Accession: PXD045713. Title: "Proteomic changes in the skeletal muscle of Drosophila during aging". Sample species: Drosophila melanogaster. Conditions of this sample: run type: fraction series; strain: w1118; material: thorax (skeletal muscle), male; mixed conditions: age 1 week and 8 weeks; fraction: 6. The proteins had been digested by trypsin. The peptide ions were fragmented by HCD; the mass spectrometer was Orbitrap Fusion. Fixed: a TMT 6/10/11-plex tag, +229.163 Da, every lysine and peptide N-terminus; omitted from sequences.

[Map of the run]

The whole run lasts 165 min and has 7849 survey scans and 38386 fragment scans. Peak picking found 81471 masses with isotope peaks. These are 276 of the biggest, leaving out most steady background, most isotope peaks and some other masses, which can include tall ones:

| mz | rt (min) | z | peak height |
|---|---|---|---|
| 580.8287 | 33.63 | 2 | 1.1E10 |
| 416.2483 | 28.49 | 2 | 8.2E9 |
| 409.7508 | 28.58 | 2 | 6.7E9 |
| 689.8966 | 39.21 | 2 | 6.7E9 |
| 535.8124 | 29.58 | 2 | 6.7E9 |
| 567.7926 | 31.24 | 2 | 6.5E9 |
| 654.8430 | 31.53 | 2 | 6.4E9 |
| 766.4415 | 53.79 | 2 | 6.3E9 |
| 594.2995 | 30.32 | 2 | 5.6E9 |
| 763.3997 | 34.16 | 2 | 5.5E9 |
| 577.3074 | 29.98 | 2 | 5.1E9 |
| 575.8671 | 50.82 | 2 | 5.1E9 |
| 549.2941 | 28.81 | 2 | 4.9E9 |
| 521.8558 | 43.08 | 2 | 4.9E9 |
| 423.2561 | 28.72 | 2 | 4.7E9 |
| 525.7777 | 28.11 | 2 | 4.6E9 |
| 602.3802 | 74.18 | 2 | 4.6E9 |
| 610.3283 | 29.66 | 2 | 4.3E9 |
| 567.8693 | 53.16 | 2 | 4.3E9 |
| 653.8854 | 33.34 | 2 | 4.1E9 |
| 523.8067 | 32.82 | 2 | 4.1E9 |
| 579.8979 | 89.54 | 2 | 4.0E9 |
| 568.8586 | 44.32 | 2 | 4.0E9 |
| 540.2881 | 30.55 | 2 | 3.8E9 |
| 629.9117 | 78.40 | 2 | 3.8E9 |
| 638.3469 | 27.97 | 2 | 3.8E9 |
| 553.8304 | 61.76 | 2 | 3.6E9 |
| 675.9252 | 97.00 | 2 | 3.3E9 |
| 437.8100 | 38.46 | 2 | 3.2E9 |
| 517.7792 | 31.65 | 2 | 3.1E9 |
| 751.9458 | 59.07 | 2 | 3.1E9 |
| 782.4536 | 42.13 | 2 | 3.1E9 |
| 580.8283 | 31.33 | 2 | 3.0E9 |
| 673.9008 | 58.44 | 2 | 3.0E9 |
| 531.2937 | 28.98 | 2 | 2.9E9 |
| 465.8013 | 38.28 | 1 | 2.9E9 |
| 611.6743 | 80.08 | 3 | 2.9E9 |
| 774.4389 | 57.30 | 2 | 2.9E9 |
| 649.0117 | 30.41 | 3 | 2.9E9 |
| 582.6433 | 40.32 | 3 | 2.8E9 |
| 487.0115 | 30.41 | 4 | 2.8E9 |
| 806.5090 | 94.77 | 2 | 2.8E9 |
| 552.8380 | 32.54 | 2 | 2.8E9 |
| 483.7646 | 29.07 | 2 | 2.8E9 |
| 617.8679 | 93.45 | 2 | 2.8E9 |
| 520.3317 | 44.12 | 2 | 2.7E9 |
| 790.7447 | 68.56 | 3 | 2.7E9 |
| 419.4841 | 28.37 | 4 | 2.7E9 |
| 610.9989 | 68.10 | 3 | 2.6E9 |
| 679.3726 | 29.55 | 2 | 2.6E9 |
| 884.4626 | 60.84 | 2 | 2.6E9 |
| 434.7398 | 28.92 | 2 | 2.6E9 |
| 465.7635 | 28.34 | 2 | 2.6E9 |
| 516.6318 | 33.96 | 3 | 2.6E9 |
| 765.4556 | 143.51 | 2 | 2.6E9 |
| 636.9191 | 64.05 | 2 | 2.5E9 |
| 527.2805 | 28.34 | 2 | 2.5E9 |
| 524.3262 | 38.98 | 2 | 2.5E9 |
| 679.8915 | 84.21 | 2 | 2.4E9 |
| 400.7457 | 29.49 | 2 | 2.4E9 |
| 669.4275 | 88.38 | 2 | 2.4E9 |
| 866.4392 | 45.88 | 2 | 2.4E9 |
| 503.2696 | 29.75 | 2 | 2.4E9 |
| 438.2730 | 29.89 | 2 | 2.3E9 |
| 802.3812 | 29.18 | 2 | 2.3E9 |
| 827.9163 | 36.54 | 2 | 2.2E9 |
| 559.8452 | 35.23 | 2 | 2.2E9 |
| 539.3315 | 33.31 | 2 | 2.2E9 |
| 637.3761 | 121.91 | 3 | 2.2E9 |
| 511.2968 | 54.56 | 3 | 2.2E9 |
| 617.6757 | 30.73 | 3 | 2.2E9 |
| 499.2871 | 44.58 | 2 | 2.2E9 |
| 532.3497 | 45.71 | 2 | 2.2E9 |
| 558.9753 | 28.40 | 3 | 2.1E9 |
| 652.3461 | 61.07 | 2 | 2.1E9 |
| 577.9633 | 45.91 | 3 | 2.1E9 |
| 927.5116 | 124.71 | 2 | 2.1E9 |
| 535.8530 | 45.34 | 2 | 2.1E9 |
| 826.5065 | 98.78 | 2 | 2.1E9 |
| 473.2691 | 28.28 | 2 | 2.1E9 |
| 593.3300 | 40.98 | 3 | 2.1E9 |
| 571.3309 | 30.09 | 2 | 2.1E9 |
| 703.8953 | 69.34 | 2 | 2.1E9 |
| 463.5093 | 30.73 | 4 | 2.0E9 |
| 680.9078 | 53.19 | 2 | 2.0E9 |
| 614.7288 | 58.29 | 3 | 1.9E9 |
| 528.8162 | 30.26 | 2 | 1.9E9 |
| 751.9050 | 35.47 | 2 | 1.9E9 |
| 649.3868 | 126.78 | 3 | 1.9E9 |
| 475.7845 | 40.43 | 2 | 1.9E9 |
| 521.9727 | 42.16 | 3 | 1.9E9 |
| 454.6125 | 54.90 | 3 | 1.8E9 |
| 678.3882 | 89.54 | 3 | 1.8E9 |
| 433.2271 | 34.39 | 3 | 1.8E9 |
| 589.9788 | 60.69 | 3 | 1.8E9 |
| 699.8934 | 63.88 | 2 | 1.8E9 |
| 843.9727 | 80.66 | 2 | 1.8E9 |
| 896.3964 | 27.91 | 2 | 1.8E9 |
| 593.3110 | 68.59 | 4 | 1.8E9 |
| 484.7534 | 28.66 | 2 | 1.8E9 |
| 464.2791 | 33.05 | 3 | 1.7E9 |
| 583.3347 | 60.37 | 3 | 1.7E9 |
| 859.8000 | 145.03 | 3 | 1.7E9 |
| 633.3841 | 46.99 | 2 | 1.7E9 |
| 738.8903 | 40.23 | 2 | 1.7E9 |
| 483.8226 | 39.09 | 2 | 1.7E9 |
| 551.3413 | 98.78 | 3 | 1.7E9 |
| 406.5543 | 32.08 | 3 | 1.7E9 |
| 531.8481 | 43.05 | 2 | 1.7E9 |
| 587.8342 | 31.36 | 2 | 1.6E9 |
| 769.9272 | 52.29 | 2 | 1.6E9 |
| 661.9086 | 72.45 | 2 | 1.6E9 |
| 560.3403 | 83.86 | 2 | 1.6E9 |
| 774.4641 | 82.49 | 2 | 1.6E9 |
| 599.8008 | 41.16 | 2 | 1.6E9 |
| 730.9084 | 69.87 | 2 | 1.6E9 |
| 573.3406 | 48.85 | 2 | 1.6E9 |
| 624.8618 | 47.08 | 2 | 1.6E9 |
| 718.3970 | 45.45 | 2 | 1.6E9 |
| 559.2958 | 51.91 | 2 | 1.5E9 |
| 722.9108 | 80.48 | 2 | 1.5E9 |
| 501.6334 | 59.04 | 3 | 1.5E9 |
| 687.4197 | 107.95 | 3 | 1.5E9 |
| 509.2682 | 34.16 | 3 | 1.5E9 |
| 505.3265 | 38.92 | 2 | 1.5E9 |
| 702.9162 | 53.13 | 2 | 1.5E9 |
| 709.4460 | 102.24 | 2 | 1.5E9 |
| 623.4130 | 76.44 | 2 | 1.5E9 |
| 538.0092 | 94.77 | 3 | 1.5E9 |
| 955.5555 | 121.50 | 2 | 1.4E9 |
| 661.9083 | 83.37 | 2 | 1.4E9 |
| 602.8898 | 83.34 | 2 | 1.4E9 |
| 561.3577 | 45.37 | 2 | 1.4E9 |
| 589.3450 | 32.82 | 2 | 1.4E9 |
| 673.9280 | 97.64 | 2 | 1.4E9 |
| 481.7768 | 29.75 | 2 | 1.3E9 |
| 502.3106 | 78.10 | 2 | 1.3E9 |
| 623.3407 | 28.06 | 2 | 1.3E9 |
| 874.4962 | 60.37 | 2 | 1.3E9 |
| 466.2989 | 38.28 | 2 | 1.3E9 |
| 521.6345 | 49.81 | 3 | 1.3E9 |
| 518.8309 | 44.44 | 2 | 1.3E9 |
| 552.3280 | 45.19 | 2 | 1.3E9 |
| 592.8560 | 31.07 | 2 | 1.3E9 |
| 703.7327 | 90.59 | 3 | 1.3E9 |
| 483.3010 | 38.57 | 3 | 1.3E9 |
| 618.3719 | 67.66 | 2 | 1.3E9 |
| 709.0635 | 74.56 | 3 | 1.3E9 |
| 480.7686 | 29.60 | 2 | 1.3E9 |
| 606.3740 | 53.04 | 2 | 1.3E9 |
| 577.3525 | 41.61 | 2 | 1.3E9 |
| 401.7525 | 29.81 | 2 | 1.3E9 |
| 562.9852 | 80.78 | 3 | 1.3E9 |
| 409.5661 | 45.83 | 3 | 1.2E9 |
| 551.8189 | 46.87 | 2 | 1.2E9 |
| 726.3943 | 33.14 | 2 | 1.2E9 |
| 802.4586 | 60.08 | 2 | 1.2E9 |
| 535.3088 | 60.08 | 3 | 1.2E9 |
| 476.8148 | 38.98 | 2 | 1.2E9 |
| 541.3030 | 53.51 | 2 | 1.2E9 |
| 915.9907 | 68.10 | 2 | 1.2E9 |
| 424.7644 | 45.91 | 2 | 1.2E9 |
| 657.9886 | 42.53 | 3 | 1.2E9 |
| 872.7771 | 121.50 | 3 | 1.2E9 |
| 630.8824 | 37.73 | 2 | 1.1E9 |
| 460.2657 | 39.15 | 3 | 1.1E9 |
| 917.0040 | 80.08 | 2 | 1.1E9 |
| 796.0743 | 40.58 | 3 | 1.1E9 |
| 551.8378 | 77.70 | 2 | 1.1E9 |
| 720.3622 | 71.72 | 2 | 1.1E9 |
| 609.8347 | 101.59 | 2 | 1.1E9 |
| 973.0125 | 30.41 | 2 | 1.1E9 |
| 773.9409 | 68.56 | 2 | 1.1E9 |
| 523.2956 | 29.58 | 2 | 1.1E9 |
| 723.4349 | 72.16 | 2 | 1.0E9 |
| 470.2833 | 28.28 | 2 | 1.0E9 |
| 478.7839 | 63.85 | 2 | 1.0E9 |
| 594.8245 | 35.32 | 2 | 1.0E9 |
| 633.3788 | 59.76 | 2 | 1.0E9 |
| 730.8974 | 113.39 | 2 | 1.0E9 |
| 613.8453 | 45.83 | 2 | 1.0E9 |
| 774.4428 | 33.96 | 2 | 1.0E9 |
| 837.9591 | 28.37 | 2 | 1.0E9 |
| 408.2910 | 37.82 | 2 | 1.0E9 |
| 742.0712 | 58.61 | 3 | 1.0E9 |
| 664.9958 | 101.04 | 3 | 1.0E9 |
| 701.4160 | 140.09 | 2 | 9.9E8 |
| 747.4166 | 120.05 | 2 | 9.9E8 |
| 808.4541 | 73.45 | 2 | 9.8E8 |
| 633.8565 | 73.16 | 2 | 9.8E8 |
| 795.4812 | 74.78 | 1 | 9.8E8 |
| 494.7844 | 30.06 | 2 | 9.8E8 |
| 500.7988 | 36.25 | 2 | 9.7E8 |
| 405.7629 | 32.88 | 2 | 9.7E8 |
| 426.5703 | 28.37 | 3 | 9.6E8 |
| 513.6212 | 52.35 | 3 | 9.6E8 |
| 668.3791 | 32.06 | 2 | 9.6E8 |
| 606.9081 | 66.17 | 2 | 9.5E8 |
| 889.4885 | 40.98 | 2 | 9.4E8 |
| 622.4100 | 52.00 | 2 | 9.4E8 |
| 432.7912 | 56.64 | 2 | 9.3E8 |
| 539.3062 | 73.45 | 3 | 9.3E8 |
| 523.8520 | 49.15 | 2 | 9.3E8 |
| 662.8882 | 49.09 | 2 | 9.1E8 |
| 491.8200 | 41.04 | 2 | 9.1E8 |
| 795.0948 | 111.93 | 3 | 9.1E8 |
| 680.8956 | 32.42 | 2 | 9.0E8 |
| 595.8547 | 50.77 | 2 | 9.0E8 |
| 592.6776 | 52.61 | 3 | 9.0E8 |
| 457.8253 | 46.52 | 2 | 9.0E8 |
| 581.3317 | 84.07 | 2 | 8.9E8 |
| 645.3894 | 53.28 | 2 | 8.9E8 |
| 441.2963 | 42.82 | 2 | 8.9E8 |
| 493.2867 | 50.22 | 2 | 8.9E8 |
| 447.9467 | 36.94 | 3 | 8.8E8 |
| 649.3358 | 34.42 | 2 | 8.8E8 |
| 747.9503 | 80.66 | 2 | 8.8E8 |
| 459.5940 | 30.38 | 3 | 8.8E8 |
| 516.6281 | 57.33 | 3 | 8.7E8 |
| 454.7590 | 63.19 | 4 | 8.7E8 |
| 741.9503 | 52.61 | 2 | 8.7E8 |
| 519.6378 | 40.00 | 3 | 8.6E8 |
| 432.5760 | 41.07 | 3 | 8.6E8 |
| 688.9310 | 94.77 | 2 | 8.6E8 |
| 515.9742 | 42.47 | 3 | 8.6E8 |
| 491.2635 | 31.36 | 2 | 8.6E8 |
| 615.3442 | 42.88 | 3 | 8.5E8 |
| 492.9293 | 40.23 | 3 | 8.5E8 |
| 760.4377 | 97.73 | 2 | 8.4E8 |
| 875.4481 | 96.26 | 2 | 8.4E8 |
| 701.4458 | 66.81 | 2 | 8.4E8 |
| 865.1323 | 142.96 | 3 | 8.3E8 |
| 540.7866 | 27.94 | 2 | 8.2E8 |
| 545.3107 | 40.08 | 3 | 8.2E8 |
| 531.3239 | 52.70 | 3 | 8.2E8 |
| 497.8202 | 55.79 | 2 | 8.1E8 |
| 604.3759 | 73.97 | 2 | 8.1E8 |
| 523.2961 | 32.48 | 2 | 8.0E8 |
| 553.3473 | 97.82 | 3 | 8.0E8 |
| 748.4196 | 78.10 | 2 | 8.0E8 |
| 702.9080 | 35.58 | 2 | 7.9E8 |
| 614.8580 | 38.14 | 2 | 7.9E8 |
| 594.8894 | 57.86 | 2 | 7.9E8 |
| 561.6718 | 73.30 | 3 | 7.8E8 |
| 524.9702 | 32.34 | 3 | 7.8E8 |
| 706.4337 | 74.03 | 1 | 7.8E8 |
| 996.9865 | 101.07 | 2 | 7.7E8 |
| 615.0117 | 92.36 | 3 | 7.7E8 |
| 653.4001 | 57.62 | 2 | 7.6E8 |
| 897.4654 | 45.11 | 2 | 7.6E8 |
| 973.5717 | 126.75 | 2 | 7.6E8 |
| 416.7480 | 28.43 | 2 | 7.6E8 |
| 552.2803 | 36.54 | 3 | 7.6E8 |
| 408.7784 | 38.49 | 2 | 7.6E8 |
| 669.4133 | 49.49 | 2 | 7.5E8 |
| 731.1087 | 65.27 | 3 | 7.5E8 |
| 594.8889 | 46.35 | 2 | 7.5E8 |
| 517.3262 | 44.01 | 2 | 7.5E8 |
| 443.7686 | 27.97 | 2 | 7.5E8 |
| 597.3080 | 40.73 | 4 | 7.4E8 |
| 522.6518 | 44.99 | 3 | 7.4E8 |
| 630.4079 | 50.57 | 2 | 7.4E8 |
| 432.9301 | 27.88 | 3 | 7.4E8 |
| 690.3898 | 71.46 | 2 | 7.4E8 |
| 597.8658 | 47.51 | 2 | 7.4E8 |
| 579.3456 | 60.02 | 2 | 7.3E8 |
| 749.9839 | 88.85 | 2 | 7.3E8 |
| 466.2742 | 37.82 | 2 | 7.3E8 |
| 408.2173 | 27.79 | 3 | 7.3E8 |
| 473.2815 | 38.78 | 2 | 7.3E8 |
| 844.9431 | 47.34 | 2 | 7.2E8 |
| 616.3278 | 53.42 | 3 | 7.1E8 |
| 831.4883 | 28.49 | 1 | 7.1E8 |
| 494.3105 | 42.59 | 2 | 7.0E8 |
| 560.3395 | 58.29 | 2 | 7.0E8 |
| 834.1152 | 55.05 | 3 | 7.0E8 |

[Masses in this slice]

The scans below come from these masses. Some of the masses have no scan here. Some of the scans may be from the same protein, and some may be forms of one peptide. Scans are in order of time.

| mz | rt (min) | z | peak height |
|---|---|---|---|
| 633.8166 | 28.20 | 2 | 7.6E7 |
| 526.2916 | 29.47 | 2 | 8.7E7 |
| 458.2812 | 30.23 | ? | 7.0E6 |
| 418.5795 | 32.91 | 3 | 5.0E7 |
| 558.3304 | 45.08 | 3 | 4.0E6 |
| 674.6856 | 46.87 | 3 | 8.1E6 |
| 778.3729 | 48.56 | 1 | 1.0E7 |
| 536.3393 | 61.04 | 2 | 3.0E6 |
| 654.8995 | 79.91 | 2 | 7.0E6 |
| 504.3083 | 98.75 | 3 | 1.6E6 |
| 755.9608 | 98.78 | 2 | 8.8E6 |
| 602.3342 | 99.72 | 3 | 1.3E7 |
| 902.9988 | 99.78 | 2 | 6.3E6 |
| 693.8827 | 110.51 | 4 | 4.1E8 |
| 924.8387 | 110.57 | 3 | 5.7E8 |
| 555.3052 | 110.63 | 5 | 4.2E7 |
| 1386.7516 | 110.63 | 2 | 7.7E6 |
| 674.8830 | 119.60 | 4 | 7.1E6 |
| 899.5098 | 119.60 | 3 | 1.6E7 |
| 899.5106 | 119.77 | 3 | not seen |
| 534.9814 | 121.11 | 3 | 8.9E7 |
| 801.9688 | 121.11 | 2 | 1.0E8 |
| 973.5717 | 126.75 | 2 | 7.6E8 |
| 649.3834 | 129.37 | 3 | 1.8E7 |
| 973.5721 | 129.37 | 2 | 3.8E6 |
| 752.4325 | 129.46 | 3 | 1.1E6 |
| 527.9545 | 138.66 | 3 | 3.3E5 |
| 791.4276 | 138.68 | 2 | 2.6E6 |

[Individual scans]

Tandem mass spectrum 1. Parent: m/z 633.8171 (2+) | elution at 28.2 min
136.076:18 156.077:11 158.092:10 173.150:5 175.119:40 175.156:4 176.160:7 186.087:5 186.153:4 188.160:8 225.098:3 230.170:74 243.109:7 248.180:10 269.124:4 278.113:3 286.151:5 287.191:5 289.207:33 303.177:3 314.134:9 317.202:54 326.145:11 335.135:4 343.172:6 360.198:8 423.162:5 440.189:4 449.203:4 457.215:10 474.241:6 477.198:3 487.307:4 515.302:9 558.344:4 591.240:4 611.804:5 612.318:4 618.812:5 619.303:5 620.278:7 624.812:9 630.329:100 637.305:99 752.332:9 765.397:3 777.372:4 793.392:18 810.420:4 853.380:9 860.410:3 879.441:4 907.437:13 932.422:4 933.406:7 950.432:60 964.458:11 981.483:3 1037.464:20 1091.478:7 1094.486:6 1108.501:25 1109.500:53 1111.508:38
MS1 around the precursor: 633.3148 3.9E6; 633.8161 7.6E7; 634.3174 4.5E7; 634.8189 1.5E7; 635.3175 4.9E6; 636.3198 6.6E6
Top hit: SPTDYNGQR (prob. 99%)
Interpreted peaks:
ion	m/z
Y immonium	136.076
y1-NH3	158.092
y1	175.119
internal GQ	186.087
whole tag	230.170
internal YN	278.113
y2-NH3	286.151
a1	289.207
y2	303.177
internal PTD	314.134
b1	317.202
internal YNG	335.135
y3-NH3	343.172
y3	360.198
y4-NH3	457.215
y4	474.241
internal PTDY	477.198
a3	487.307
b3	515.302
internal PTDYN	591.240
b4-H2O	612.318
y5-NH3	620.278
parent-H2O++	624.812
b4	630.329
y5	637.305
y6	752.332
a5	765.397
b5	793.392
y7	853.380
a6	879.441
b6	907.437
y8-H2O	932.422
y8-NH3	933.406
y8	950.432
b7	964.458

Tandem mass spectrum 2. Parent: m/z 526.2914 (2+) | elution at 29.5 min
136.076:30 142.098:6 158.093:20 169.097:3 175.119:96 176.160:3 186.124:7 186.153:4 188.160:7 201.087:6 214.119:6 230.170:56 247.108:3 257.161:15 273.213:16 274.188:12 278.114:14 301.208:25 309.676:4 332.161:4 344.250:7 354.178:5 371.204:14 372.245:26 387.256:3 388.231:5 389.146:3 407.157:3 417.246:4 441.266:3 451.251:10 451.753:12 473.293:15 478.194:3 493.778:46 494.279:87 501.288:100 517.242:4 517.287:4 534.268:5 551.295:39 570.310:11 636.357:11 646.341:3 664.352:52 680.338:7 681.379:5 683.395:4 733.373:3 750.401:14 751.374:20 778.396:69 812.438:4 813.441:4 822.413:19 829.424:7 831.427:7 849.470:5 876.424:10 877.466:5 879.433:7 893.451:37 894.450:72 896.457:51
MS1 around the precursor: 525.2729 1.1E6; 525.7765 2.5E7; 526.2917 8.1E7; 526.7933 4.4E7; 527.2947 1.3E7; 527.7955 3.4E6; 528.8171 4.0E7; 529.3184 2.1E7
Top hit: AAEYNVR (prob. 99%)
Interpreted peaks:
ion	m/z
Y immonium	136.076
y1-NH3	158.093
y1	175.119
internal NV-CO	186.124
internal AE	201.087
internal NV	214.119
whole tag	230.170
y2-NH3	257.161
a1	273.213
y2	274.188
internal YN	278.114
b1	301.208
y5-NH3++	332.161
a2	344.250
y3-NH3	371.204
b2	372.245
y3	388.231
internal EYN-H2O	389.146
internal EYN	407.157
a3	473.293
internal AEYN	478.194
b3	501.288
parent-H2O++	517.287
y4-NH3	534.268
y4	551.295
a4	636.357
b4-H2O	646.341
b4	664.352
y5	680.338
a5	750.401
y6	751.374
b5	778.396
a6	849.470
b6	877.466

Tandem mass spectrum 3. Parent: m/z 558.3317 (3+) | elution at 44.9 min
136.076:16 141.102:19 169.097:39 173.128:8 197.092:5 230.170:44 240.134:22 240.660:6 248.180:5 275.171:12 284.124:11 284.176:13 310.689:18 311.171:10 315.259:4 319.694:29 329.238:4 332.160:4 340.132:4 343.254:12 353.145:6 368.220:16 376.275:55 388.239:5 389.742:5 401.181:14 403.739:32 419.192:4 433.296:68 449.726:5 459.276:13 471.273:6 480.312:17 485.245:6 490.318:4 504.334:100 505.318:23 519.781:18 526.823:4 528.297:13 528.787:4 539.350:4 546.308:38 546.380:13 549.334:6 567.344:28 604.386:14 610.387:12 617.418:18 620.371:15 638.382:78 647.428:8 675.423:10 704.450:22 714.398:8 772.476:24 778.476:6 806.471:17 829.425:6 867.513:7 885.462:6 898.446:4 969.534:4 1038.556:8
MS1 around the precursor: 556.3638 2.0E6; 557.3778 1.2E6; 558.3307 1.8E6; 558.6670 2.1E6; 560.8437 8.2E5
Top hit: LHSAPAYSIAGK (prob. 99%)
Interpreted peaks:
ion	m/z
Y immonium	136.076
internal AP-CO	141.102
internal AP	169.097
whole tag	230.170
internal APA	240.134
b2++	240.660
b3-H2O++	275.171
b3++	284.176
b4-H2O++	310.689
a1	315.259
b4++	319.694
internal PAY	332.160
b1	343.254
b5++	368.220
y1	376.275
b6++	403.739
internal PAYS	419.192
y2	433.296
b2	480.312
y3	504.334
b8-H2O++	519.781
b8++	528.787
a3	539.350
b3-H2O	549.334
b3	567.344
a4	610.387
y4	617.418
b4-H2O	620.371
b4	638.382
y5	704.450
a6	778.476
b6	806.471
y6	867.513
b7	969.534
b8-H2O	1038.556

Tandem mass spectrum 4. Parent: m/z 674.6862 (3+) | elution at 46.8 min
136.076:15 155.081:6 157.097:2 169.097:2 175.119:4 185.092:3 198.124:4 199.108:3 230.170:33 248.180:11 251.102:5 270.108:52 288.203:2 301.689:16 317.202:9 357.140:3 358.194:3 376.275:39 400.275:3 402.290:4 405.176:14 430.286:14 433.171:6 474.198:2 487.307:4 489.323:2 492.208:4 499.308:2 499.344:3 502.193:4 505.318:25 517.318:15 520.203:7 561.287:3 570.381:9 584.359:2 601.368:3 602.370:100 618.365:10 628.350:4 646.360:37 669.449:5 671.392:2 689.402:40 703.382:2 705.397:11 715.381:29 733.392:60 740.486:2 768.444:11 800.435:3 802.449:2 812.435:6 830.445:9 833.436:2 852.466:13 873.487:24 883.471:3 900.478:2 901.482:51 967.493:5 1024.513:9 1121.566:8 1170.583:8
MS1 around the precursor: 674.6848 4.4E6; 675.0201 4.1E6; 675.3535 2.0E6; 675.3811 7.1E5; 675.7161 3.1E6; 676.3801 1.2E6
Top hit: SLSESPAPGDYSPEK (prob. 99%)
Interpreted peaks:
ion	m/z
Y immonium	136.076
internal PG	155.081
internal SP-CO	157.097
internal PA	169.097
internal SP	185.092
whole tag	230.170
internal YS	251.102
internal PGD	270.108
y3++	301.689
b1	317.202
y1	376.275
a2	402.290
b2	430.286
internal PGDY	433.171
y2-H2O	487.307
a3	489.323
b3-H2O	499.308
y2	505.318
b3	517.318
internal PGDYS	520.203
y8++	561.287
y3-H2O	584.359
y3	602.370
a4	618.365
b4-H2O	628.350
b4	646.360
y4-H2O	671.392
y4	689.402
a5	705.397
b5-H2O	715.381
b5	733.392
a6	802.449
b6-H2O	812.435
b6	830.445
y5	852.466
a7	873.487
b7-H2O	883.471
b7	901.482
y6	967.493
y7	1024.513
y8	1121.566
b10	1170.583

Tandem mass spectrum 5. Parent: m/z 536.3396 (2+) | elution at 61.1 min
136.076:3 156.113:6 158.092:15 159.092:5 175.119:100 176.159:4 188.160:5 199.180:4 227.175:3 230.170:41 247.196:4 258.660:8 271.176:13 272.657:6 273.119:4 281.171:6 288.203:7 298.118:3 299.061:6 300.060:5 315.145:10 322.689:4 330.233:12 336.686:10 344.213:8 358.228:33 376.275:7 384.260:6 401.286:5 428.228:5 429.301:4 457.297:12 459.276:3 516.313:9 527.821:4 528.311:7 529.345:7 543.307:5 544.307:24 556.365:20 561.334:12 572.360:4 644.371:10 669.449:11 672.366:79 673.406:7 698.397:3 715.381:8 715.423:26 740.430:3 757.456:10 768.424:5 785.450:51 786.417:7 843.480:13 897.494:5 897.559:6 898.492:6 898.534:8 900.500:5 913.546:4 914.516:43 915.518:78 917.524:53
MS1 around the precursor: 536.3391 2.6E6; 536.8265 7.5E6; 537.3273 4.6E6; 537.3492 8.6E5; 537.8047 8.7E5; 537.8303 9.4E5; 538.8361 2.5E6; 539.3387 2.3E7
Top hit: NLVILDR (prob. 90%)
Interpreted peaks:
ion	m/z
y1-NH3	158.092
y1	175.119
whole tag	230.170
y4++	258.660
y2-NH3	273.119
b1	344.213
a2	429.301
b2	457.297
y4	516.313
parent-NH3++	527.821
b3	556.365
b4	669.449
b6	897.559

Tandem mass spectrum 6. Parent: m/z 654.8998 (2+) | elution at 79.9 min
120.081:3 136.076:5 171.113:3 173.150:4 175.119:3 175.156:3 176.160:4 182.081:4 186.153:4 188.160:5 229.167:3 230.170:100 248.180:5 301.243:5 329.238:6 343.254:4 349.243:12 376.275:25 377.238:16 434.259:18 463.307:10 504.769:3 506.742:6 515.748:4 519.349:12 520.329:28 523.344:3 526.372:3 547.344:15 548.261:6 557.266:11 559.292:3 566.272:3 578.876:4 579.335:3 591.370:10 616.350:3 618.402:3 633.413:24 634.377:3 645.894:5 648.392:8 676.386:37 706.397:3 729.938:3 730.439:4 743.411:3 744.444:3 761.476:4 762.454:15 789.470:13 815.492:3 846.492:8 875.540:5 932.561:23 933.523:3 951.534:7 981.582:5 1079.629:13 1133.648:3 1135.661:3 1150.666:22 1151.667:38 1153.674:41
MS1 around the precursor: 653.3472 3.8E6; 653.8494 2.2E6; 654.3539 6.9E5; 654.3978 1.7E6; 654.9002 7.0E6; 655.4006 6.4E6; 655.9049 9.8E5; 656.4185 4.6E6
Top hit: FGLELGSK (prob. 99%)
Interpreted peaks:
ion	m/z
F immonium	120.081
internal GL	171.113
whole tag	230.170
a1	349.243
y1	376.275
b1	377.238
b2	434.259
y2	463.307
a3	519.349
y3	520.329
b3	547.344
y4	633.413
parent-H2O++	645.894
a4	648.392
b4	676.386
y5-H2O	744.444
a5	761.476
y5	762.454
b5	789.470
b6	846.492
y6	875.540
y7	932.561
b7	933.523

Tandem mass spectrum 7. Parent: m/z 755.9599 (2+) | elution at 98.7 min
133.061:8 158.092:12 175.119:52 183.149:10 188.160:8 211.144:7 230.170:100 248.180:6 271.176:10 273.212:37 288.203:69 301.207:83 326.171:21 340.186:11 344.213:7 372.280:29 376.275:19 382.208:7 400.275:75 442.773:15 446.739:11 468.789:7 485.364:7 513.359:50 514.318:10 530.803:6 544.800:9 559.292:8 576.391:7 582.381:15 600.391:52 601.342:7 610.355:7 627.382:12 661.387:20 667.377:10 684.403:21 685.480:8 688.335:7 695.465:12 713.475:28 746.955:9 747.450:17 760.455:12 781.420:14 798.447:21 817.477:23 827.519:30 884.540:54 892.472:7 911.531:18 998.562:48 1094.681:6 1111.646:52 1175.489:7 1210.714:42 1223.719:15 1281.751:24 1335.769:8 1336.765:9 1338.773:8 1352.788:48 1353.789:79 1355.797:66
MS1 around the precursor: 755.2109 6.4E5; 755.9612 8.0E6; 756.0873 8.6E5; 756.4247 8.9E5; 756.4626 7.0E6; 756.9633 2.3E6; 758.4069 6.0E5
Top hit: AVLSLNGPLELR (prob. 99%)
Interpreted peaks:
ion	m/z
y1-NH3	158.092
y1	175.119
internal PL-CO	183.149
internal PL	211.144
whole tag	230.170
y2-NH3	271.176
a1	273.212
y2	288.203
b1	301.207
internal PLE	340.186
a2	372.280
internal LNGP	382.208
b2	400.275
a3	485.364
b3	513.359
b4-H2O	582.381
b4	600.391
y5-NH3	610.355
y5	627.382
y6-NH3	667.377
y6	684.403
a5	685.480
b5-H2O	695.465
b5	713.475
parent-H2O++	746.955
parent-NH3++	747.450
y7-NH3	781.420
y7	798.447
b6	827.519
b7	884.540
y8	911.531
y9	998.562
b9	1094.681
y10	1111.646
y11	1210.714
b10	1223.719

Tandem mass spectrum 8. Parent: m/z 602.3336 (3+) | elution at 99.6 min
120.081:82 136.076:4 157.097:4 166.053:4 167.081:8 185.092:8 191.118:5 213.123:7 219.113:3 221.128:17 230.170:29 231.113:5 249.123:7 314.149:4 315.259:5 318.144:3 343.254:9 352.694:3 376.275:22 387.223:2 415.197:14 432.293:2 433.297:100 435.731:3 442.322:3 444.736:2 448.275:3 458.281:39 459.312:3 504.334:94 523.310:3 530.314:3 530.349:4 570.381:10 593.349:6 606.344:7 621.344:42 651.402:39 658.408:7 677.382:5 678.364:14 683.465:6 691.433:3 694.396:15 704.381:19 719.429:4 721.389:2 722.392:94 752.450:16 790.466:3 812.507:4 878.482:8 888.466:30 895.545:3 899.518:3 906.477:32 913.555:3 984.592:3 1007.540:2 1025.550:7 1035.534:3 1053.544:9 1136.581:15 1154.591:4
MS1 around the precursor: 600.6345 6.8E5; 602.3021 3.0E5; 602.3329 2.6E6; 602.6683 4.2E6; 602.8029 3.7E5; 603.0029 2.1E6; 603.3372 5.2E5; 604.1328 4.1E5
Top hit: LDYTPSFTFAGK (prob. 99%)
Interpreted peaks:
ion	m/z
F immonium	120.081
Y immonium	136.076
internal PS-CO	157.097
internal PS-H2O	167.081
internal PS	185.092
internal FA-CO	191.118
internal FA	219.113
internal FT-CO	221.128
whole tag	230.170
internal FT-H2O	231.113
internal FT	249.123
a1	315.259
b1	343.254
y1	376.275
y2	433.297
b2	458.281
y3	504.334
a3	593.349
b3	621.344
y4	651.402
a4	694.396
b4-H2O	704.381
b4	722.392
y5	752.450
a6	878.482
b6-H2O	888.466
y6	899.518
b6	906.477
a7	1025.550
b7-H2O	1035.534
b7	1053.544
b8-H2O	1136.581
b8	1154.591

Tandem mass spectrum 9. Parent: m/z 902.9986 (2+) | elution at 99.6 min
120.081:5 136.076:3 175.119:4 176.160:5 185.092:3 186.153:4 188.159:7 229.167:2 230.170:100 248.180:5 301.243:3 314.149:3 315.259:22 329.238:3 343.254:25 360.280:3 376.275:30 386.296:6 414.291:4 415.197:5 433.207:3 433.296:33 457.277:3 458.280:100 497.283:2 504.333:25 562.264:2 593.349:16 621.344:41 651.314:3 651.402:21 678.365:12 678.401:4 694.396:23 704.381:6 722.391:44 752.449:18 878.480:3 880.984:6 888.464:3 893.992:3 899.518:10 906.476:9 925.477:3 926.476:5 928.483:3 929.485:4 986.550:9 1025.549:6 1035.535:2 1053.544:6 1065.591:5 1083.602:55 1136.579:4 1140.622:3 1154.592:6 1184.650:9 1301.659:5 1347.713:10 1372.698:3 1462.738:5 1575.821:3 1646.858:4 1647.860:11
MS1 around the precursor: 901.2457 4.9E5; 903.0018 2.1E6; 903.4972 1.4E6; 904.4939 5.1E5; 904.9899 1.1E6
Same neutral mass as scan 8, in a different charge state and at about the same time. Recurring here: scan 8's b7, b8, y1, y2, y3, y4, y5 and y6.
Top hit: LDYTPSFTFAGK (prob. 99%)
Interpreted peaks:
ion	m/z
F immonium	120.081
Y immonium	136.076
internal PS	185.092
whole tag	230.170
a1	315.259
b1	343.254
y1	376.275
internal TPSF	433.207
y2	433.296
b2	458.280
y3	504.333
a3	593.349
b3	621.344
internal PSFTFA	651.314
y4	651.402
a4	694.396
b4-H2O	704.381
b4	722.391
y5	752.449
a6	878.480
b6-H2O	888.464
parent-H2O++	893.992
y6	899.518
b6	906.476
y7	986.550
a7	1025.549
b7-H2O	1035.535
b7	1053.544
y8-H2O	1065.591
y8	1083.602
b8-H2O	1136.579
b8	1154.592
y9	1184.650
b9	1301.659
y10	1347.713
b10	1372.698
y11	1462.738

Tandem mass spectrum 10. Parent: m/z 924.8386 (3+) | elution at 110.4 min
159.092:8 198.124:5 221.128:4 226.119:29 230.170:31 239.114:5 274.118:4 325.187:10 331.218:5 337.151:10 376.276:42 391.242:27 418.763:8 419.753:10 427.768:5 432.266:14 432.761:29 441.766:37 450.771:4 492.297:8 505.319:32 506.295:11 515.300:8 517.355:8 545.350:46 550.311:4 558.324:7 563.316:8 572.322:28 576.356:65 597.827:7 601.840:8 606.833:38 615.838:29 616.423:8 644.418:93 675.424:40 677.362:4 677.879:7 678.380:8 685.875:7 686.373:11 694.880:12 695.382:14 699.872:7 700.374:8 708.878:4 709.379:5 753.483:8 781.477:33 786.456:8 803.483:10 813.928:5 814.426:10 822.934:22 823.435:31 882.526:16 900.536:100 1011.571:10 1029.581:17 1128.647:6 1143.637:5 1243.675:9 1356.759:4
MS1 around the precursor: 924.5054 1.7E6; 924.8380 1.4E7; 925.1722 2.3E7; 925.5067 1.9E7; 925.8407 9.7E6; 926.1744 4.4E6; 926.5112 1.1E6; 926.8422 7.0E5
Top hit: TTLVHTFNSWLDVEPQVAEK (prob. 99%)
Interpreted peaks:
ion	m/z
W immonium	159.092
internal PQ-CO	198.124
internal PQ	226.119
whole tag	230.170
internal HT	239.114
internal SW	274.118
internal PQV	325.187
b1	331.218
y1	376.276
b5++	391.242
b2	432.266
b6-H2O++	432.761
b6++	441.766
y6++	450.771
y2	505.319
b7-H2O++	506.295
b7++	515.300
a3	517.355
b3	545.350
b8-H2O++	563.316
b8++	572.322
y3	576.356
b9-H2O++	606.833
b9++	615.838
a4	616.423
b4	644.418
y4	675.424
b10-H2O++	699.872
b10-H2O++ iso1	700.374
b10++	708.878
b10++ iso1	709.379
a5	753.483
b5	781.477
y5-NH3	786.456
y5	803.483
b12-H2O++	813.928
b12-NH3++	814.426
b12++	822.934
b12++ iso1	823.435
b6	882.526
y6	900.536
y8	1128.647
b8	1143.637
y9	1243.675
y10	1356.759

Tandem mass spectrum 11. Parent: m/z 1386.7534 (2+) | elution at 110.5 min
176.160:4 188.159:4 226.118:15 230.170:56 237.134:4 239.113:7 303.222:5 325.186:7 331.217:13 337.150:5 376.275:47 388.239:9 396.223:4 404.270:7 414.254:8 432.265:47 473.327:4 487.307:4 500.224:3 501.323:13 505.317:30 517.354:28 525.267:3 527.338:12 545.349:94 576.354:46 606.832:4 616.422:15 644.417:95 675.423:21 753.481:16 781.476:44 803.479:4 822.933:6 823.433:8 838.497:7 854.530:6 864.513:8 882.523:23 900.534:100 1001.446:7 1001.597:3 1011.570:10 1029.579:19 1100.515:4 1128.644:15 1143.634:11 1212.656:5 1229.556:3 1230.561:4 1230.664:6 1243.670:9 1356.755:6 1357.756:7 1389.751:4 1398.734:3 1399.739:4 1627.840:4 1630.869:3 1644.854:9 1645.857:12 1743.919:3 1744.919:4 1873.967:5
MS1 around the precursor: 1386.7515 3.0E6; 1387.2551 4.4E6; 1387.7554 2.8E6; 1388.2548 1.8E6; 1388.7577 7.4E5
Same neutral mass as scan 10, at another charge and at about the same time. Shared peaks include scan 10's y2, y3, y4, y5, y6, y8, y9 and y10.
Top hit: TTLVHTFNSWLDVEPQVAEK (prob. 99%)
Interpreted peaks:
ion	m/z
internal PQ	226.118
whole tag	230.170
internal VH	237.134
internal HT	239.113
a1	303.222
internal PQV	325.186
b1	331.217
y1	376.275
internal PQVA	396.223
a2	404.270
b2-H2O	414.254
b2	432.265
y2-H2O	487.307
internal HTFN	500.224
y2	505.317
a3	517.354
internal PQVAE	525.267
b3-H2O	527.338
b3	545.349
y3	576.354
a4	616.422
b4	644.417
y4	675.423
a5	753.481
b5	781.476
y5	803.479
b12++	822.933
b12++ iso1	823.433
a6	854.530
b6-H2O	864.513
b6	882.523
y6	900.534
y8	1128.644
b8	1143.634
b9-H2O	1212.656
b9	1230.664
y9	1243.670
y10	1356.755
y10 iso1	1357.756
b10-H2O	1398.734
b10-H2O iso1	1399.739
b12-NH3	1627.840
b12	1644.854
b12 iso1	1645.857
b13	1743.919
b13 iso1	1744.919

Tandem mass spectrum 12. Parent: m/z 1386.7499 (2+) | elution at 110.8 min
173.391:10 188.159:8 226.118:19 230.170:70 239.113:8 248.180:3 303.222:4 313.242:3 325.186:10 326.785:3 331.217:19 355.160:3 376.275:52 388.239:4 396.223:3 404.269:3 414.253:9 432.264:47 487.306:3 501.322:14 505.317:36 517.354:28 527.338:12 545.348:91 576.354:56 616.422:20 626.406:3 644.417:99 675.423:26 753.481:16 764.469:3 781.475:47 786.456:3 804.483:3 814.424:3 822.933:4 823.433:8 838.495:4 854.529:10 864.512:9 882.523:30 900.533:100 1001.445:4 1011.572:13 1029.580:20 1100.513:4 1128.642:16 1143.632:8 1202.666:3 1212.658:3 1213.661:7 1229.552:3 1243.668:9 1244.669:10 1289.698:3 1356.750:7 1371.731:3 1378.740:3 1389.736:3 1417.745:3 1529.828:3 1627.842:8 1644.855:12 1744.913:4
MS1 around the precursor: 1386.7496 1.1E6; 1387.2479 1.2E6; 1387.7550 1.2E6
Same precursor as scan 11 and at about the same time. The peaks in common include that scan's y1, y2, y3, y4, y6, y8, y9 and y10.
Top hit: TTLVHTFNSWLDVEPQVAEK (prob. 99%)
Interpreted peaks:
ion	m/z
internal PQ	226.118
whole tag	230.170
internal HT	239.113
a1	303.222
internal PQV	325.186
b1	331.217
internal EPQ	355.160
y1	376.275
internal PQVA	396.223
a2	404.269
b2-H2O	414.253
b2	432.264
y2-H2O	487.306
y2	505.317
a3	517.354
b3-H2O	527.338
b3	545.348
y3	576.354
a4	616.422
b4-H2O	626.406
b4	644.417
y4	675.423
a5	753.481
b5	781.475
y5-NH3	786.456
b12-NH3++	814.424
b12++	822.933
b12++ iso1	823.433
a6	854.529
b6-H2O	864.512
b6	882.523
y6	900.533
b7-H2O	1011.572
y8	1128.642
b8	1143.632
b9-H2O	1212.658
y9	1243.668
y9 iso1	1244.669
y10	1356.750
b11	1529.828
b12-NH3	1627.842
b12	1644.855

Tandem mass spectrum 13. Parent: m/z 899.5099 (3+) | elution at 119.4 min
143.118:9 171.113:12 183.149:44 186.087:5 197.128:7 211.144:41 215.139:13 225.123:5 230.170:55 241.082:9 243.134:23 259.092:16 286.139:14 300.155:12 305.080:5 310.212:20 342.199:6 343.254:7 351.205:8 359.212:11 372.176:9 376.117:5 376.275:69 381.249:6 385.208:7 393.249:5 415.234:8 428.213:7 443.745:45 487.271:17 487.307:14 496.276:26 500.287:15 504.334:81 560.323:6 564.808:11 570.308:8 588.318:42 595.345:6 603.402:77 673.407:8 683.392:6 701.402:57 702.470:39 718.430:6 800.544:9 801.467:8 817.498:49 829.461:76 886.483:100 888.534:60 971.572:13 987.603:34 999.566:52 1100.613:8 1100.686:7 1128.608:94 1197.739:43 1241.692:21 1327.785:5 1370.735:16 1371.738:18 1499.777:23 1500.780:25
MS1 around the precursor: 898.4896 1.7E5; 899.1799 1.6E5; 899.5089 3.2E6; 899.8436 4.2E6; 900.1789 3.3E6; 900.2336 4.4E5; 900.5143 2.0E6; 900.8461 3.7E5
Top hit: EQTLQGLEIEEPIVADVVQK (prob. 99%)
Interpreted peaks:
ion	m/z
internal GL-CO	143.118
internal GL	171.113
internal PI-CO	183.149
internal QG	186.087
internal TL-H2O	197.128
internal PI	211.144
internal TL	215.139
internal LE-H2O	225.123
whole tag	230.170
internal EE-H2O	241.082
internal LE	243.134
internal EE	259.092
internal VAD	286.139
internal GLE	300.155
internal PIV	310.212
b1	359.212
internal EIE	372.176
y1	376.275
internal PIVA	381.249
internal VADV	385.208
internal QGLE	428.213
b2	487.271
y2-NH3	487.307
internal PIVAD	496.276
y2	504.334
a3	560.323
b3-H2O	570.308
b3	588.318
internal PIVADV	595.345
y3	603.402
a4	673.407
b4-H2O	683.392
b4	701.402
y4	702.470
a5	801.467
y5	817.498
b5	829.461
b6	886.483
y6	888.534
a7	971.572
y7	987.603
b7	999.566
a8	1100.613
y8	1100.686
b8	1128.608
y9	1197.739
b9	1241.692
b10	1370.735
b10 iso1	1371.738
b11	1499.777
b11 iso1	1500.780

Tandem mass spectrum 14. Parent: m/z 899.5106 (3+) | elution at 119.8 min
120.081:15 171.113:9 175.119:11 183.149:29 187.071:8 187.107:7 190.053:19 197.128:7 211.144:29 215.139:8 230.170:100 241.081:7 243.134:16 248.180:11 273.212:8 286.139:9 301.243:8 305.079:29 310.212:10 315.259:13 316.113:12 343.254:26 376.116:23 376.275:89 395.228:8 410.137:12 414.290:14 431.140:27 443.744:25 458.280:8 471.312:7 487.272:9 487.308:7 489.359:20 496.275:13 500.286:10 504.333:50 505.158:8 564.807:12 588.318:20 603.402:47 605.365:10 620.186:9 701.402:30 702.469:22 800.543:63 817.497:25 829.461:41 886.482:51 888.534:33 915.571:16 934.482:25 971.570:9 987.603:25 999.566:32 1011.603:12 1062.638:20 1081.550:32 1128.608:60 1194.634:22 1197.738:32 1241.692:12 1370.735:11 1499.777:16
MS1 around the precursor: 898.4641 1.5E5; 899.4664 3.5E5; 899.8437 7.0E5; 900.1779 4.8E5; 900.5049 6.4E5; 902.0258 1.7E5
The same precursor as scan 13 and at about the same time. Recurring here: scan 13's y1, y2, y3, y4, y5, y6, y7 and y9.
Top hit: EQTLQGLEIEEPIVADVVQK (prob. 99%)
Interpreted peaks:
ion	m/z
internal GL	171.113
internal PI-CO	183.149
internal AD	187.071
internal TL-H2O	197.128
internal PI	211.144
internal TL	215.139
whole tag	230.170
internal LE	243.134
internal VAD	286.139
internal PIV	310.212
y1	376.275
b2	487.272
y2-NH3	487.308
internal PIVAD	496.275
y2	504.333
b3	588.318
y3	603.402
b4	701.402
y4	702.469
y5	817.497
b5	829.461
b6	886.482
y6	888.534
a7	971.570
y7	987.603
b7	999.566
b8	1128.608
y9	1197.738
b9	1241.692
b10	1370.735
b11	1499.777

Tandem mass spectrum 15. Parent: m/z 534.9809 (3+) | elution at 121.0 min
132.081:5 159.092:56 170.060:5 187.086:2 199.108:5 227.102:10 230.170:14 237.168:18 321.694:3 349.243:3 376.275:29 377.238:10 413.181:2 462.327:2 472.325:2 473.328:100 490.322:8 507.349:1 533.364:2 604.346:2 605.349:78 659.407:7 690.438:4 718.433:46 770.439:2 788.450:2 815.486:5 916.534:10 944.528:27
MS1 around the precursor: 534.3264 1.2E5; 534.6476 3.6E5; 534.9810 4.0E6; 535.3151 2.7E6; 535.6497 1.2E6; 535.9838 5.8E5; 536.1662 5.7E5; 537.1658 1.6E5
Top hit: FIDLPEWPK (prob. 99%)
Interpreted peaks:
ion	m/z
W immonium	159.092
internal PE-CO	199.108
internal PE	227.102
whole tag	230.170
y2++	237.168
y3-NH3++	321.694
a1	349.243
y1	376.275
b1	377.238
internal PEW	413.181
a2	462.327
y2	473.328
b2	490.322
b3	605.349
y3	659.407
a4	690.438
b4	718.433
y4-H2O	770.439
y4	788.450
b5	815.486
a6	916.534
b6	944.528

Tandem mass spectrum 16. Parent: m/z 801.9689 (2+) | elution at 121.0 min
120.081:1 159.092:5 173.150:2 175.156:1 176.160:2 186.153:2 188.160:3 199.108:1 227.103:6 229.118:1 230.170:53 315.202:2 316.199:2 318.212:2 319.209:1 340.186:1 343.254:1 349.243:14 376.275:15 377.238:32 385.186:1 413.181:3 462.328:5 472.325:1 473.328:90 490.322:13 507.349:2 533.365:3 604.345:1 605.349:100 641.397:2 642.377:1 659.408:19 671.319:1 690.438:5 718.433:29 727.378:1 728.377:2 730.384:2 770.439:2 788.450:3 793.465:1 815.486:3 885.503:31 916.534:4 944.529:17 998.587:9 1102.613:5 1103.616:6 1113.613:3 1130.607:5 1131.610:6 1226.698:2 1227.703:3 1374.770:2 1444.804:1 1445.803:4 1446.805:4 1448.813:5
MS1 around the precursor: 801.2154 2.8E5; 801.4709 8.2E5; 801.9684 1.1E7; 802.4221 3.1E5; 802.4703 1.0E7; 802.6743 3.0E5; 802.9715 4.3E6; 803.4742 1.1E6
The same neutral mass as scan 15, in a different charge state and at about the same time. Shared peaks include scan 15's b3, b4, b5, b6, y1, y2, y3 and y4.
Top hit: FIDLPEWPK (prob. 99%)
Interpreted peaks:
ion	m/z
F immonium	120.081
W immonium	159.092
internal PE-CO	199.108
internal PE	227.103
internal ID	229.118
whole tag	230.170
internal LPE	340.186
a1	349.243
y1	376.275
b1	377.238
internal PEW	413.181
a2	462.328
y2	473.328
b2	490.322
b3	605.349
y3-H2O	641.397
y3-NH3	642.377
y3	659.408
a4	690.438
b4	718.433
y4-H2O	770.439
y4	788.450
b5	815.486
y5	885.503
a6	916.534
b6	944.529
y6	998.587
a7	1102.613
a7 iso1	1103.616
y7	1113.613
b7	1130.607
b7 iso1	1131.610
y8	1226.698
y8 iso1	1227.703

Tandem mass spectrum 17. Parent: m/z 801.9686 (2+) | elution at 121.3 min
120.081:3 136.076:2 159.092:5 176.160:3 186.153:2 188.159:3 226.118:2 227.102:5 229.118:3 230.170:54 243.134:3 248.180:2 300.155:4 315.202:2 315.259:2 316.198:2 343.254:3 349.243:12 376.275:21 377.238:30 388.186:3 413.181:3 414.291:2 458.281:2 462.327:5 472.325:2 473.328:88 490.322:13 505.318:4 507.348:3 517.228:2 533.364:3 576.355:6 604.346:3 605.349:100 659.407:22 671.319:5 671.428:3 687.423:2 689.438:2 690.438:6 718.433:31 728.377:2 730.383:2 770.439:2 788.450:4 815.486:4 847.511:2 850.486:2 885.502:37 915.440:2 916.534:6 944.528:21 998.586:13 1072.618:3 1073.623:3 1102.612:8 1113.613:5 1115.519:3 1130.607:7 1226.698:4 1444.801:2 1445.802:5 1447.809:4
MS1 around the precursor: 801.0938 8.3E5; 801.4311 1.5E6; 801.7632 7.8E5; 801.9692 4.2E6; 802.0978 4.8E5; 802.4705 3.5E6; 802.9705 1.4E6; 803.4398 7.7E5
Same precursor as scan 16 and at about the same time. Recurring here: that scan's y1, y2, y3, y4, y5, y6, y7 and y8.
Top hit: FIDLPEWPK (prob. 99%)
Interpreted peaks:
ion	m/z
F immonium	120.081
W immonium	159.092
internal PE	227.102
internal ID	229.118
whole tag	230.170
a1	349.243
y1	376.275
b1	377.238
internal PEW	413.181
a2	462.327
y2	473.328
b2	490.322
b3	605.349
y3	659.407
a4	690.438
b4	718.433
y4-H2O	770.439
y4	788.450
b5	815.486
y5	885.502
a6	916.534
b6	944.528
y6	998.586
a7	1102.612
y7	1113.613
b7	1130.607
y8	1226.698

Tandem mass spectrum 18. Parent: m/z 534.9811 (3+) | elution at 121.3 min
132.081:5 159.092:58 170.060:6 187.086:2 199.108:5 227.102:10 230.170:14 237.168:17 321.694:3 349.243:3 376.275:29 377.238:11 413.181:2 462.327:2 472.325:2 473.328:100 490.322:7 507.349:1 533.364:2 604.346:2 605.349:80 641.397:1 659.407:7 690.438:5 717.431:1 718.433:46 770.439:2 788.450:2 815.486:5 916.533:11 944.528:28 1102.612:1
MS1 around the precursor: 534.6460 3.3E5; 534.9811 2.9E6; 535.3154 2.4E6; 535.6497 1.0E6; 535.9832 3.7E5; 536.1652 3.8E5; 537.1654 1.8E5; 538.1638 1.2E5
Same precursor as scan 15 and at about the same time. The peaks in common include scan 15's b4, b5, b6, y1, y2, y2++, y3 and y4.
Top hit: FIDLPEWPK (prob. 99%)
Interpreted peaks:
ion	m/z
W immonium	159.092
internal PE-CO	199.108
internal PE	227.102
whole tag	230.170
y2++	237.168
y3-NH3++	321.694
a1	349.243
y1	376.275
b1	377.238
internal PEW	413.181
a2	462.327
y2	473.328
b2	490.322
b3	605.349
y3-H2O	641.397
y3	659.407
a4	690.438
b4	718.433
y4-H2O	770.439
y4	788.450
b5	815.486
a6	916.533
b6	944.528

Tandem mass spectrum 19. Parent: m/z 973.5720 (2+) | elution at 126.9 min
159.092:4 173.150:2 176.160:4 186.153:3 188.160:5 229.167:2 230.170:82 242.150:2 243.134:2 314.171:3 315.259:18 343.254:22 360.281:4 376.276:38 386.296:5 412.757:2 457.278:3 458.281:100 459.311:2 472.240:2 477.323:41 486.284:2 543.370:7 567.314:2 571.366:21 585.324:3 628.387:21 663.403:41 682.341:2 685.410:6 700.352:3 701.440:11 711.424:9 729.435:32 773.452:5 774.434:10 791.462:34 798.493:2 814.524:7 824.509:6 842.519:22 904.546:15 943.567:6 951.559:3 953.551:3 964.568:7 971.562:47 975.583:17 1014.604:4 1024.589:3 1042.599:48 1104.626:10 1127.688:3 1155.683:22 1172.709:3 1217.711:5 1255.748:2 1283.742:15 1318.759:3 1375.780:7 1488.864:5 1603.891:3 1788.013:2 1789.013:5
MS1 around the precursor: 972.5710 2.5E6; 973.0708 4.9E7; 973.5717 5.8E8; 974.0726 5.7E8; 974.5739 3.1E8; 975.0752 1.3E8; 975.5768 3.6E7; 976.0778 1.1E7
Top hit: LDLGTLEAIQWTK (prob. 99%)
Interpreted peaks:
ion	m/z
W immonium	159.092
whole tag	230.170
internal IQ	242.150
internal LE	243.134
internal LEA	314.171
a1	315.259
b1	343.254
y1	376.276
b2	458.281
y2-H2O	459.311
y2	477.323
a3	543.370
b3	571.366
b4	628.387
y3	663.403
a5	701.440
b5-H2O	711.424
b5	729.435
y4-H2O	773.452
y4-NH3	774.434
y4	791.462
a6	814.524
b6-H2O	824.509
b6	842.519
y5	904.546
a7	943.567
b7-H2O	953.551
parent-H2O++	964.568
b7	971.562
y6	975.583
a8	1014.604
b8-H2O	1024.589
b8	1042.599
y7	1104.626
a9	1127.688
b9	1155.683
y8	1217.711
a10	1255.748
b10	1283.742
y9	1318.759
y10	1375.780
y11	1488.864
y12	1603.891

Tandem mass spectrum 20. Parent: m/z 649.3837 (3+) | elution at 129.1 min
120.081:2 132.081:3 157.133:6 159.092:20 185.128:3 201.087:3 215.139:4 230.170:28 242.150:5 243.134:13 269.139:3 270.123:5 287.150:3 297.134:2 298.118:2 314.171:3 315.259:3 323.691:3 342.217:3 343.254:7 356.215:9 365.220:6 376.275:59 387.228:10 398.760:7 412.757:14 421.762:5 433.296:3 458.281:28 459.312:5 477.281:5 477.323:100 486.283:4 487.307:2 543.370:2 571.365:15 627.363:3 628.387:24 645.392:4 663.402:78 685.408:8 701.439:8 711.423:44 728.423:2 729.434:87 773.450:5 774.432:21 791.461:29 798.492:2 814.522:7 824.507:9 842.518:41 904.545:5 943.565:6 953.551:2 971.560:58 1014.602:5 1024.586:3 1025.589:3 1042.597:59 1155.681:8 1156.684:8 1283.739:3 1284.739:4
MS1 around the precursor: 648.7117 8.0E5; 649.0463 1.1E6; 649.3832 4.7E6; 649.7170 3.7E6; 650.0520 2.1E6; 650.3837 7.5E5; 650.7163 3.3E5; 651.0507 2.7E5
Same neutral mass as scan 19, at another charge, but 2 min later. Shared peaks include scan 19's b8, b9, b10, y1, y2, y3, y4 and y5.
Top hit: LDLGTLEAIQWTK (prob. 99%)
Interpreted peaks:
ion	m/z
internal AI-CO	157.133
W immonium	159.092
internal AI	185.128
internal EA	201.087
internal TL	215.139
whole tag	230.170
internal IQ	242.150
internal LE	243.134
internal LEA	314.171
a1	315.259
y3-NH3++	323.691
b1	343.254
y1	376.275
y4-H2O++	387.228
b2	458.281
y2-H2O	459.312
y2	477.323
a3	543.370
b3	571.365
b4	628.387
y3-H2O	645.392
y3	663.402
a5	701.439
b5-H2O	711.423
b5	729.434
y4-H2O	773.450
y4-NH3	774.432
y4	791.461
a6	814.522
b6-H2O	824.507
b6	842.518
y5	904.545
a7	943.565
b7-H2O	953.551
b7	971.560
a8	1014.602
b8-H2O	1024.586
b8-H2O iso1	1025.589
b8	1042.597
b9	1155.681
b9 iso1	1156.684
b10	1283.739
b10 iso1	1284.739

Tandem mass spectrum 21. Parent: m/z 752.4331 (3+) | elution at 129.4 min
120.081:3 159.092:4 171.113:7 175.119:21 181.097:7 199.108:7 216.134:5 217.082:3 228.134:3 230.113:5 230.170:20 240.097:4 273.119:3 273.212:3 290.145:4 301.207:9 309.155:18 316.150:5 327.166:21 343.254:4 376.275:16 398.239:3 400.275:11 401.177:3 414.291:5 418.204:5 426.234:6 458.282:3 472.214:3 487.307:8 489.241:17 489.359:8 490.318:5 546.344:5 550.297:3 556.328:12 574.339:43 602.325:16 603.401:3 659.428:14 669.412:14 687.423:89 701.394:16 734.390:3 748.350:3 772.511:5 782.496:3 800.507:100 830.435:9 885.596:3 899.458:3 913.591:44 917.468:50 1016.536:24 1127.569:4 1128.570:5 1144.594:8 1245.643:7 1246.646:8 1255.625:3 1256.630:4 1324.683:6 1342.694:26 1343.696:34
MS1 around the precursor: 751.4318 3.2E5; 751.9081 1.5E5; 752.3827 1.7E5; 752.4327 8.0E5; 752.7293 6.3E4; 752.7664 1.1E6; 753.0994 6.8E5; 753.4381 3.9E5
Top hit: AVSSLLLPTQVSEVLAQDR (prob. 99%)
Interpreted peaks:
ion	m/z
internal PT-CO	171.113
y1	175.119
internal PT-H2O	181.097
internal PT	199.108
internal SE	217.082
internal QV	228.134
internal TQ	230.113
whole tag	230.170
y2-NH3	273.119
a1	273.212
y2	290.145
b1	301.207
internal PTQ-H2O	309.155
internal VSE	316.150
internal PTQ	327.166
b2	400.275
y3-NH3	401.177
y3	418.204
internal PTQV	426.234
y4-NH3	472.214
b3	487.307
y4	489.241
a4	546.344
b4-H2O	556.328
b4	574.339
y5	602.325
a5	659.428
b5-H2O	669.412
b5	687.423
y6	701.394
a6	772.511
b6-H2O	782.496
b6	800.507
y7	830.435
a7	885.596
y8-H2O	899.458
b7	913.591
y8	917.468
y9	1016.536
y10-NH3	1127.569
y10-NH3 iso1	1128.570
y10	1144.594
y11	1245.643
y11 iso1	1246.646
y12-H2O	1324.683
y12	1342.694
y12 iso1	1343.696

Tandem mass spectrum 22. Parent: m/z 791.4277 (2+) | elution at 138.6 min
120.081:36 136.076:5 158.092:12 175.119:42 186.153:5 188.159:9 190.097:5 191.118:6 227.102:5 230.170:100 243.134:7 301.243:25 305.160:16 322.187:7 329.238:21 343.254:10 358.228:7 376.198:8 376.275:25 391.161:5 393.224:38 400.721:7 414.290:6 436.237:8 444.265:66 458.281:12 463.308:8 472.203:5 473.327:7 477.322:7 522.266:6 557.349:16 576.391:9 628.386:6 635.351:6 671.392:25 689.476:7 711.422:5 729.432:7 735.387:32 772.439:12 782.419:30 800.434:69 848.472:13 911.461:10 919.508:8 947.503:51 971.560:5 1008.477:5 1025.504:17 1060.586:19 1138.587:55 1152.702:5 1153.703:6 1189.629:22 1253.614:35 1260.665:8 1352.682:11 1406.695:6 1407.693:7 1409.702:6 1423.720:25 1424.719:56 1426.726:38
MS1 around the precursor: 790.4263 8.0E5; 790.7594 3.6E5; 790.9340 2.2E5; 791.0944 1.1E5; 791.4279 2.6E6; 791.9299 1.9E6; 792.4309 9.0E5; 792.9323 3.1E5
Top hit: VDLNEFLEAFR (prob. 99%)
Interpreted peaks:
ion	m/z
F immonium	120.081
y1-NH3	158.092
y1	175.119
whole tag	230.170
internal LE	243.134
a1	301.243
y2-NH3	305.160
y2	322.187
b1	329.238
y3-NH3	376.198
internal NEF	391.161
y3	393.224
b2	444.265
internal DLNE	472.203
y4	522.266
b3	557.349
y5	635.351
b4	671.392
a5	772.439
y6	782.419
b5	800.434
y7	911.461
a6	919.508
b6	947.503
y8-NH3	1008.477
y8	1025.504
b7	1060.586
y9	1138.587
b8	1189.629
y10	1253.614
b9	1260.665

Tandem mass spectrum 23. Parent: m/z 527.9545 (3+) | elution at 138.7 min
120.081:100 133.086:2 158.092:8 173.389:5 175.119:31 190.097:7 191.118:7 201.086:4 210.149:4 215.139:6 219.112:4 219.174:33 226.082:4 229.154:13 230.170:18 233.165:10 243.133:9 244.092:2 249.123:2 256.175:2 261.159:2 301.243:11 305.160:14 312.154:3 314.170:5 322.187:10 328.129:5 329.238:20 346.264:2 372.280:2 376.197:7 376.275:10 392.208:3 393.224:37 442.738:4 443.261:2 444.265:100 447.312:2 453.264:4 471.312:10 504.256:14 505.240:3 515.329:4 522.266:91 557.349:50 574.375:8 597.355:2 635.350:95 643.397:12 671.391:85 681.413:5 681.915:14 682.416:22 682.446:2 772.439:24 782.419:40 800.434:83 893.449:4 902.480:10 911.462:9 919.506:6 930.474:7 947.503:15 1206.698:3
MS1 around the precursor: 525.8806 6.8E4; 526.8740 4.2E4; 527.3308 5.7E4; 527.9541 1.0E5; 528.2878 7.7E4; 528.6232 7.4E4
Same neutral mass as scan 22, in a different charge state and at about the same time. The peaks in common include scan 22's b6, y1, y2, y3, y4, y5, y6 and y7.
Top hit: VDLNEFLEAFR (prob. 99%)
Interpreted peaks:
ion	m/z
F immonium	120.081
y1-NH3	158.092
y1	175.119
internal AF-CO	191.118
internal EA	201.086
internal LE-CO	215.139
internal AF	219.112
internal NE-H2O	226.082
whole tag	230.170
internal FL-CO	233.165
internal LE	243.133
internal NE	244.092
internal FL	261.159
a1	301.243
y2-NH3	305.160
internal LEA	314.170
y2	322.187
b1	329.238
y3-NH3	376.197
y3	393.224
b2	444.265
y4-H2O	504.256
y4-NH3	505.240
y4	522.266
b3	557.349
y5	635.350
a4	643.397
b4	671.391
a5	772.439
y6	782.419
b5	800.434
y7-H2O	893.449
y7	911.462
a6	919.506
b6-NH3	930.474
b6	947.503

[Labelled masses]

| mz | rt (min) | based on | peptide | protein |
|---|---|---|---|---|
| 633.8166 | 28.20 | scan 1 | SPTDYNGQR | CaBP1 |
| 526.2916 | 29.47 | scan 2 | AAEYNVR | CaBP1 |
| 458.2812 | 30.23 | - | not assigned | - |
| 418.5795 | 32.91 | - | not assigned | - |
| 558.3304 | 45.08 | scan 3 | LHSAPAYSIAGK | Uncharacterized protein, isoform I (M9PB71) |
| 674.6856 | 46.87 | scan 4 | SLSESPAPGDYSPEK | Uncharacterized protein, isoform I (M9PB71) |
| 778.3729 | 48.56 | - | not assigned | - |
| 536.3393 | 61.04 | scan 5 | NLVILDR | Adh |
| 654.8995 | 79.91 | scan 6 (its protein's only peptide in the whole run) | FGLELGSK | Adk3 (rests on one peptide) |
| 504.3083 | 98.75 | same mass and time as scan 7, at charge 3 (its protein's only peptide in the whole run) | AVLSLNGPLELR | VhaAC45RP (rests on one peptide) |
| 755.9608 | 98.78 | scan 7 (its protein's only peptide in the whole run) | AVLSLNGPLELR | VhaAC45RP (rests on one peptide) |
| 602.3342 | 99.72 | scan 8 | LDYTPSFTFAGK | Uncharacterized protein, isoform I (M9PB71) |
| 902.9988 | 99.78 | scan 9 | LDYTPSFTFAGK | Uncharacterized protein, isoform I (M9PB71) |
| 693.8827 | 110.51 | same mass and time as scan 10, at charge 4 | TTLVHTFNSWLDVEPQVAEK | a variant or close relative of Adh |
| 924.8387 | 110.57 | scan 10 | TTLVHTFNSWLDVEPQVAEK | a variant or close relative of Adh |
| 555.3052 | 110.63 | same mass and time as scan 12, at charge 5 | TTLVHTFNSWLDVEPQVAEK | a variant or close relative of Adh |
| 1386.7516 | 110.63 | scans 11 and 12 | TTLVHTFNSWLDVEPQVAEK | a variant or close relative of Adh |
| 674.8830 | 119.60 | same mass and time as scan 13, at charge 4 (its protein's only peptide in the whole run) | EQTLQGLEIEEPIVADVVQK | Ppcs (rests on one peptide) |
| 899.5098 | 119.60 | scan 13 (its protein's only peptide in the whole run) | EQTLQGLEIEEPIVADVVQK | Ppcs (rests on one peptide) |
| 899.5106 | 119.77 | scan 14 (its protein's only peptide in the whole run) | EQTLQGLEIEEPIVADVVQK | Ppcs (rests on one peptide) |
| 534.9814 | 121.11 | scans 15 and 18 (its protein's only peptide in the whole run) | FIDLPEWPK | alpha-Est7 (rests on one peptide) |
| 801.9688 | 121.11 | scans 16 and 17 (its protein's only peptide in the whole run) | FIDLPEWPK | alpha-Est7 (rests on one peptide) |
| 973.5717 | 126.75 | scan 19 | LDLGTLEAIQWTK | Adh |
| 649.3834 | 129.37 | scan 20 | LDLGTLEAIQWTK | Adh |
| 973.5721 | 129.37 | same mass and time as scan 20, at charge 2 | LDLGTLEAIQWTK | Adh |
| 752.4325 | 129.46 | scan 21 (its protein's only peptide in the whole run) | AVSSLLLPTQVSEVLAQDR | Atg18b (rests on one peptide) |
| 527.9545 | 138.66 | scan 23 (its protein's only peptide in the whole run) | VDLNEFLEAFR | rdgC (rests on one peptide) |
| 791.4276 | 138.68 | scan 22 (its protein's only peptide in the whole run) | VDLNEFLEAFR | rdgC (rests on one peptide) |

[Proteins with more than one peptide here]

- Scans 1 and 2: 2 peptides of Protein disulfide-isomerase A6 homolog (CaBP1, Q9V438). These scans cover residues 110-118 and 221-227 of its 433 residues.
- Scans 3, 4, 8 and 9: 3 peptides of Uncharacterized protein, isoform I (Dmel\CG8086, M9PB71). These scans cover residues 312-323, 1005-1016 and 1252-1266 of its 1603 residues.
- Scans 5, 10, 11, 12, 19 and 20: 3 peptides of Alcohol dehydrogenase (Adh, P00334) or of its close relatives.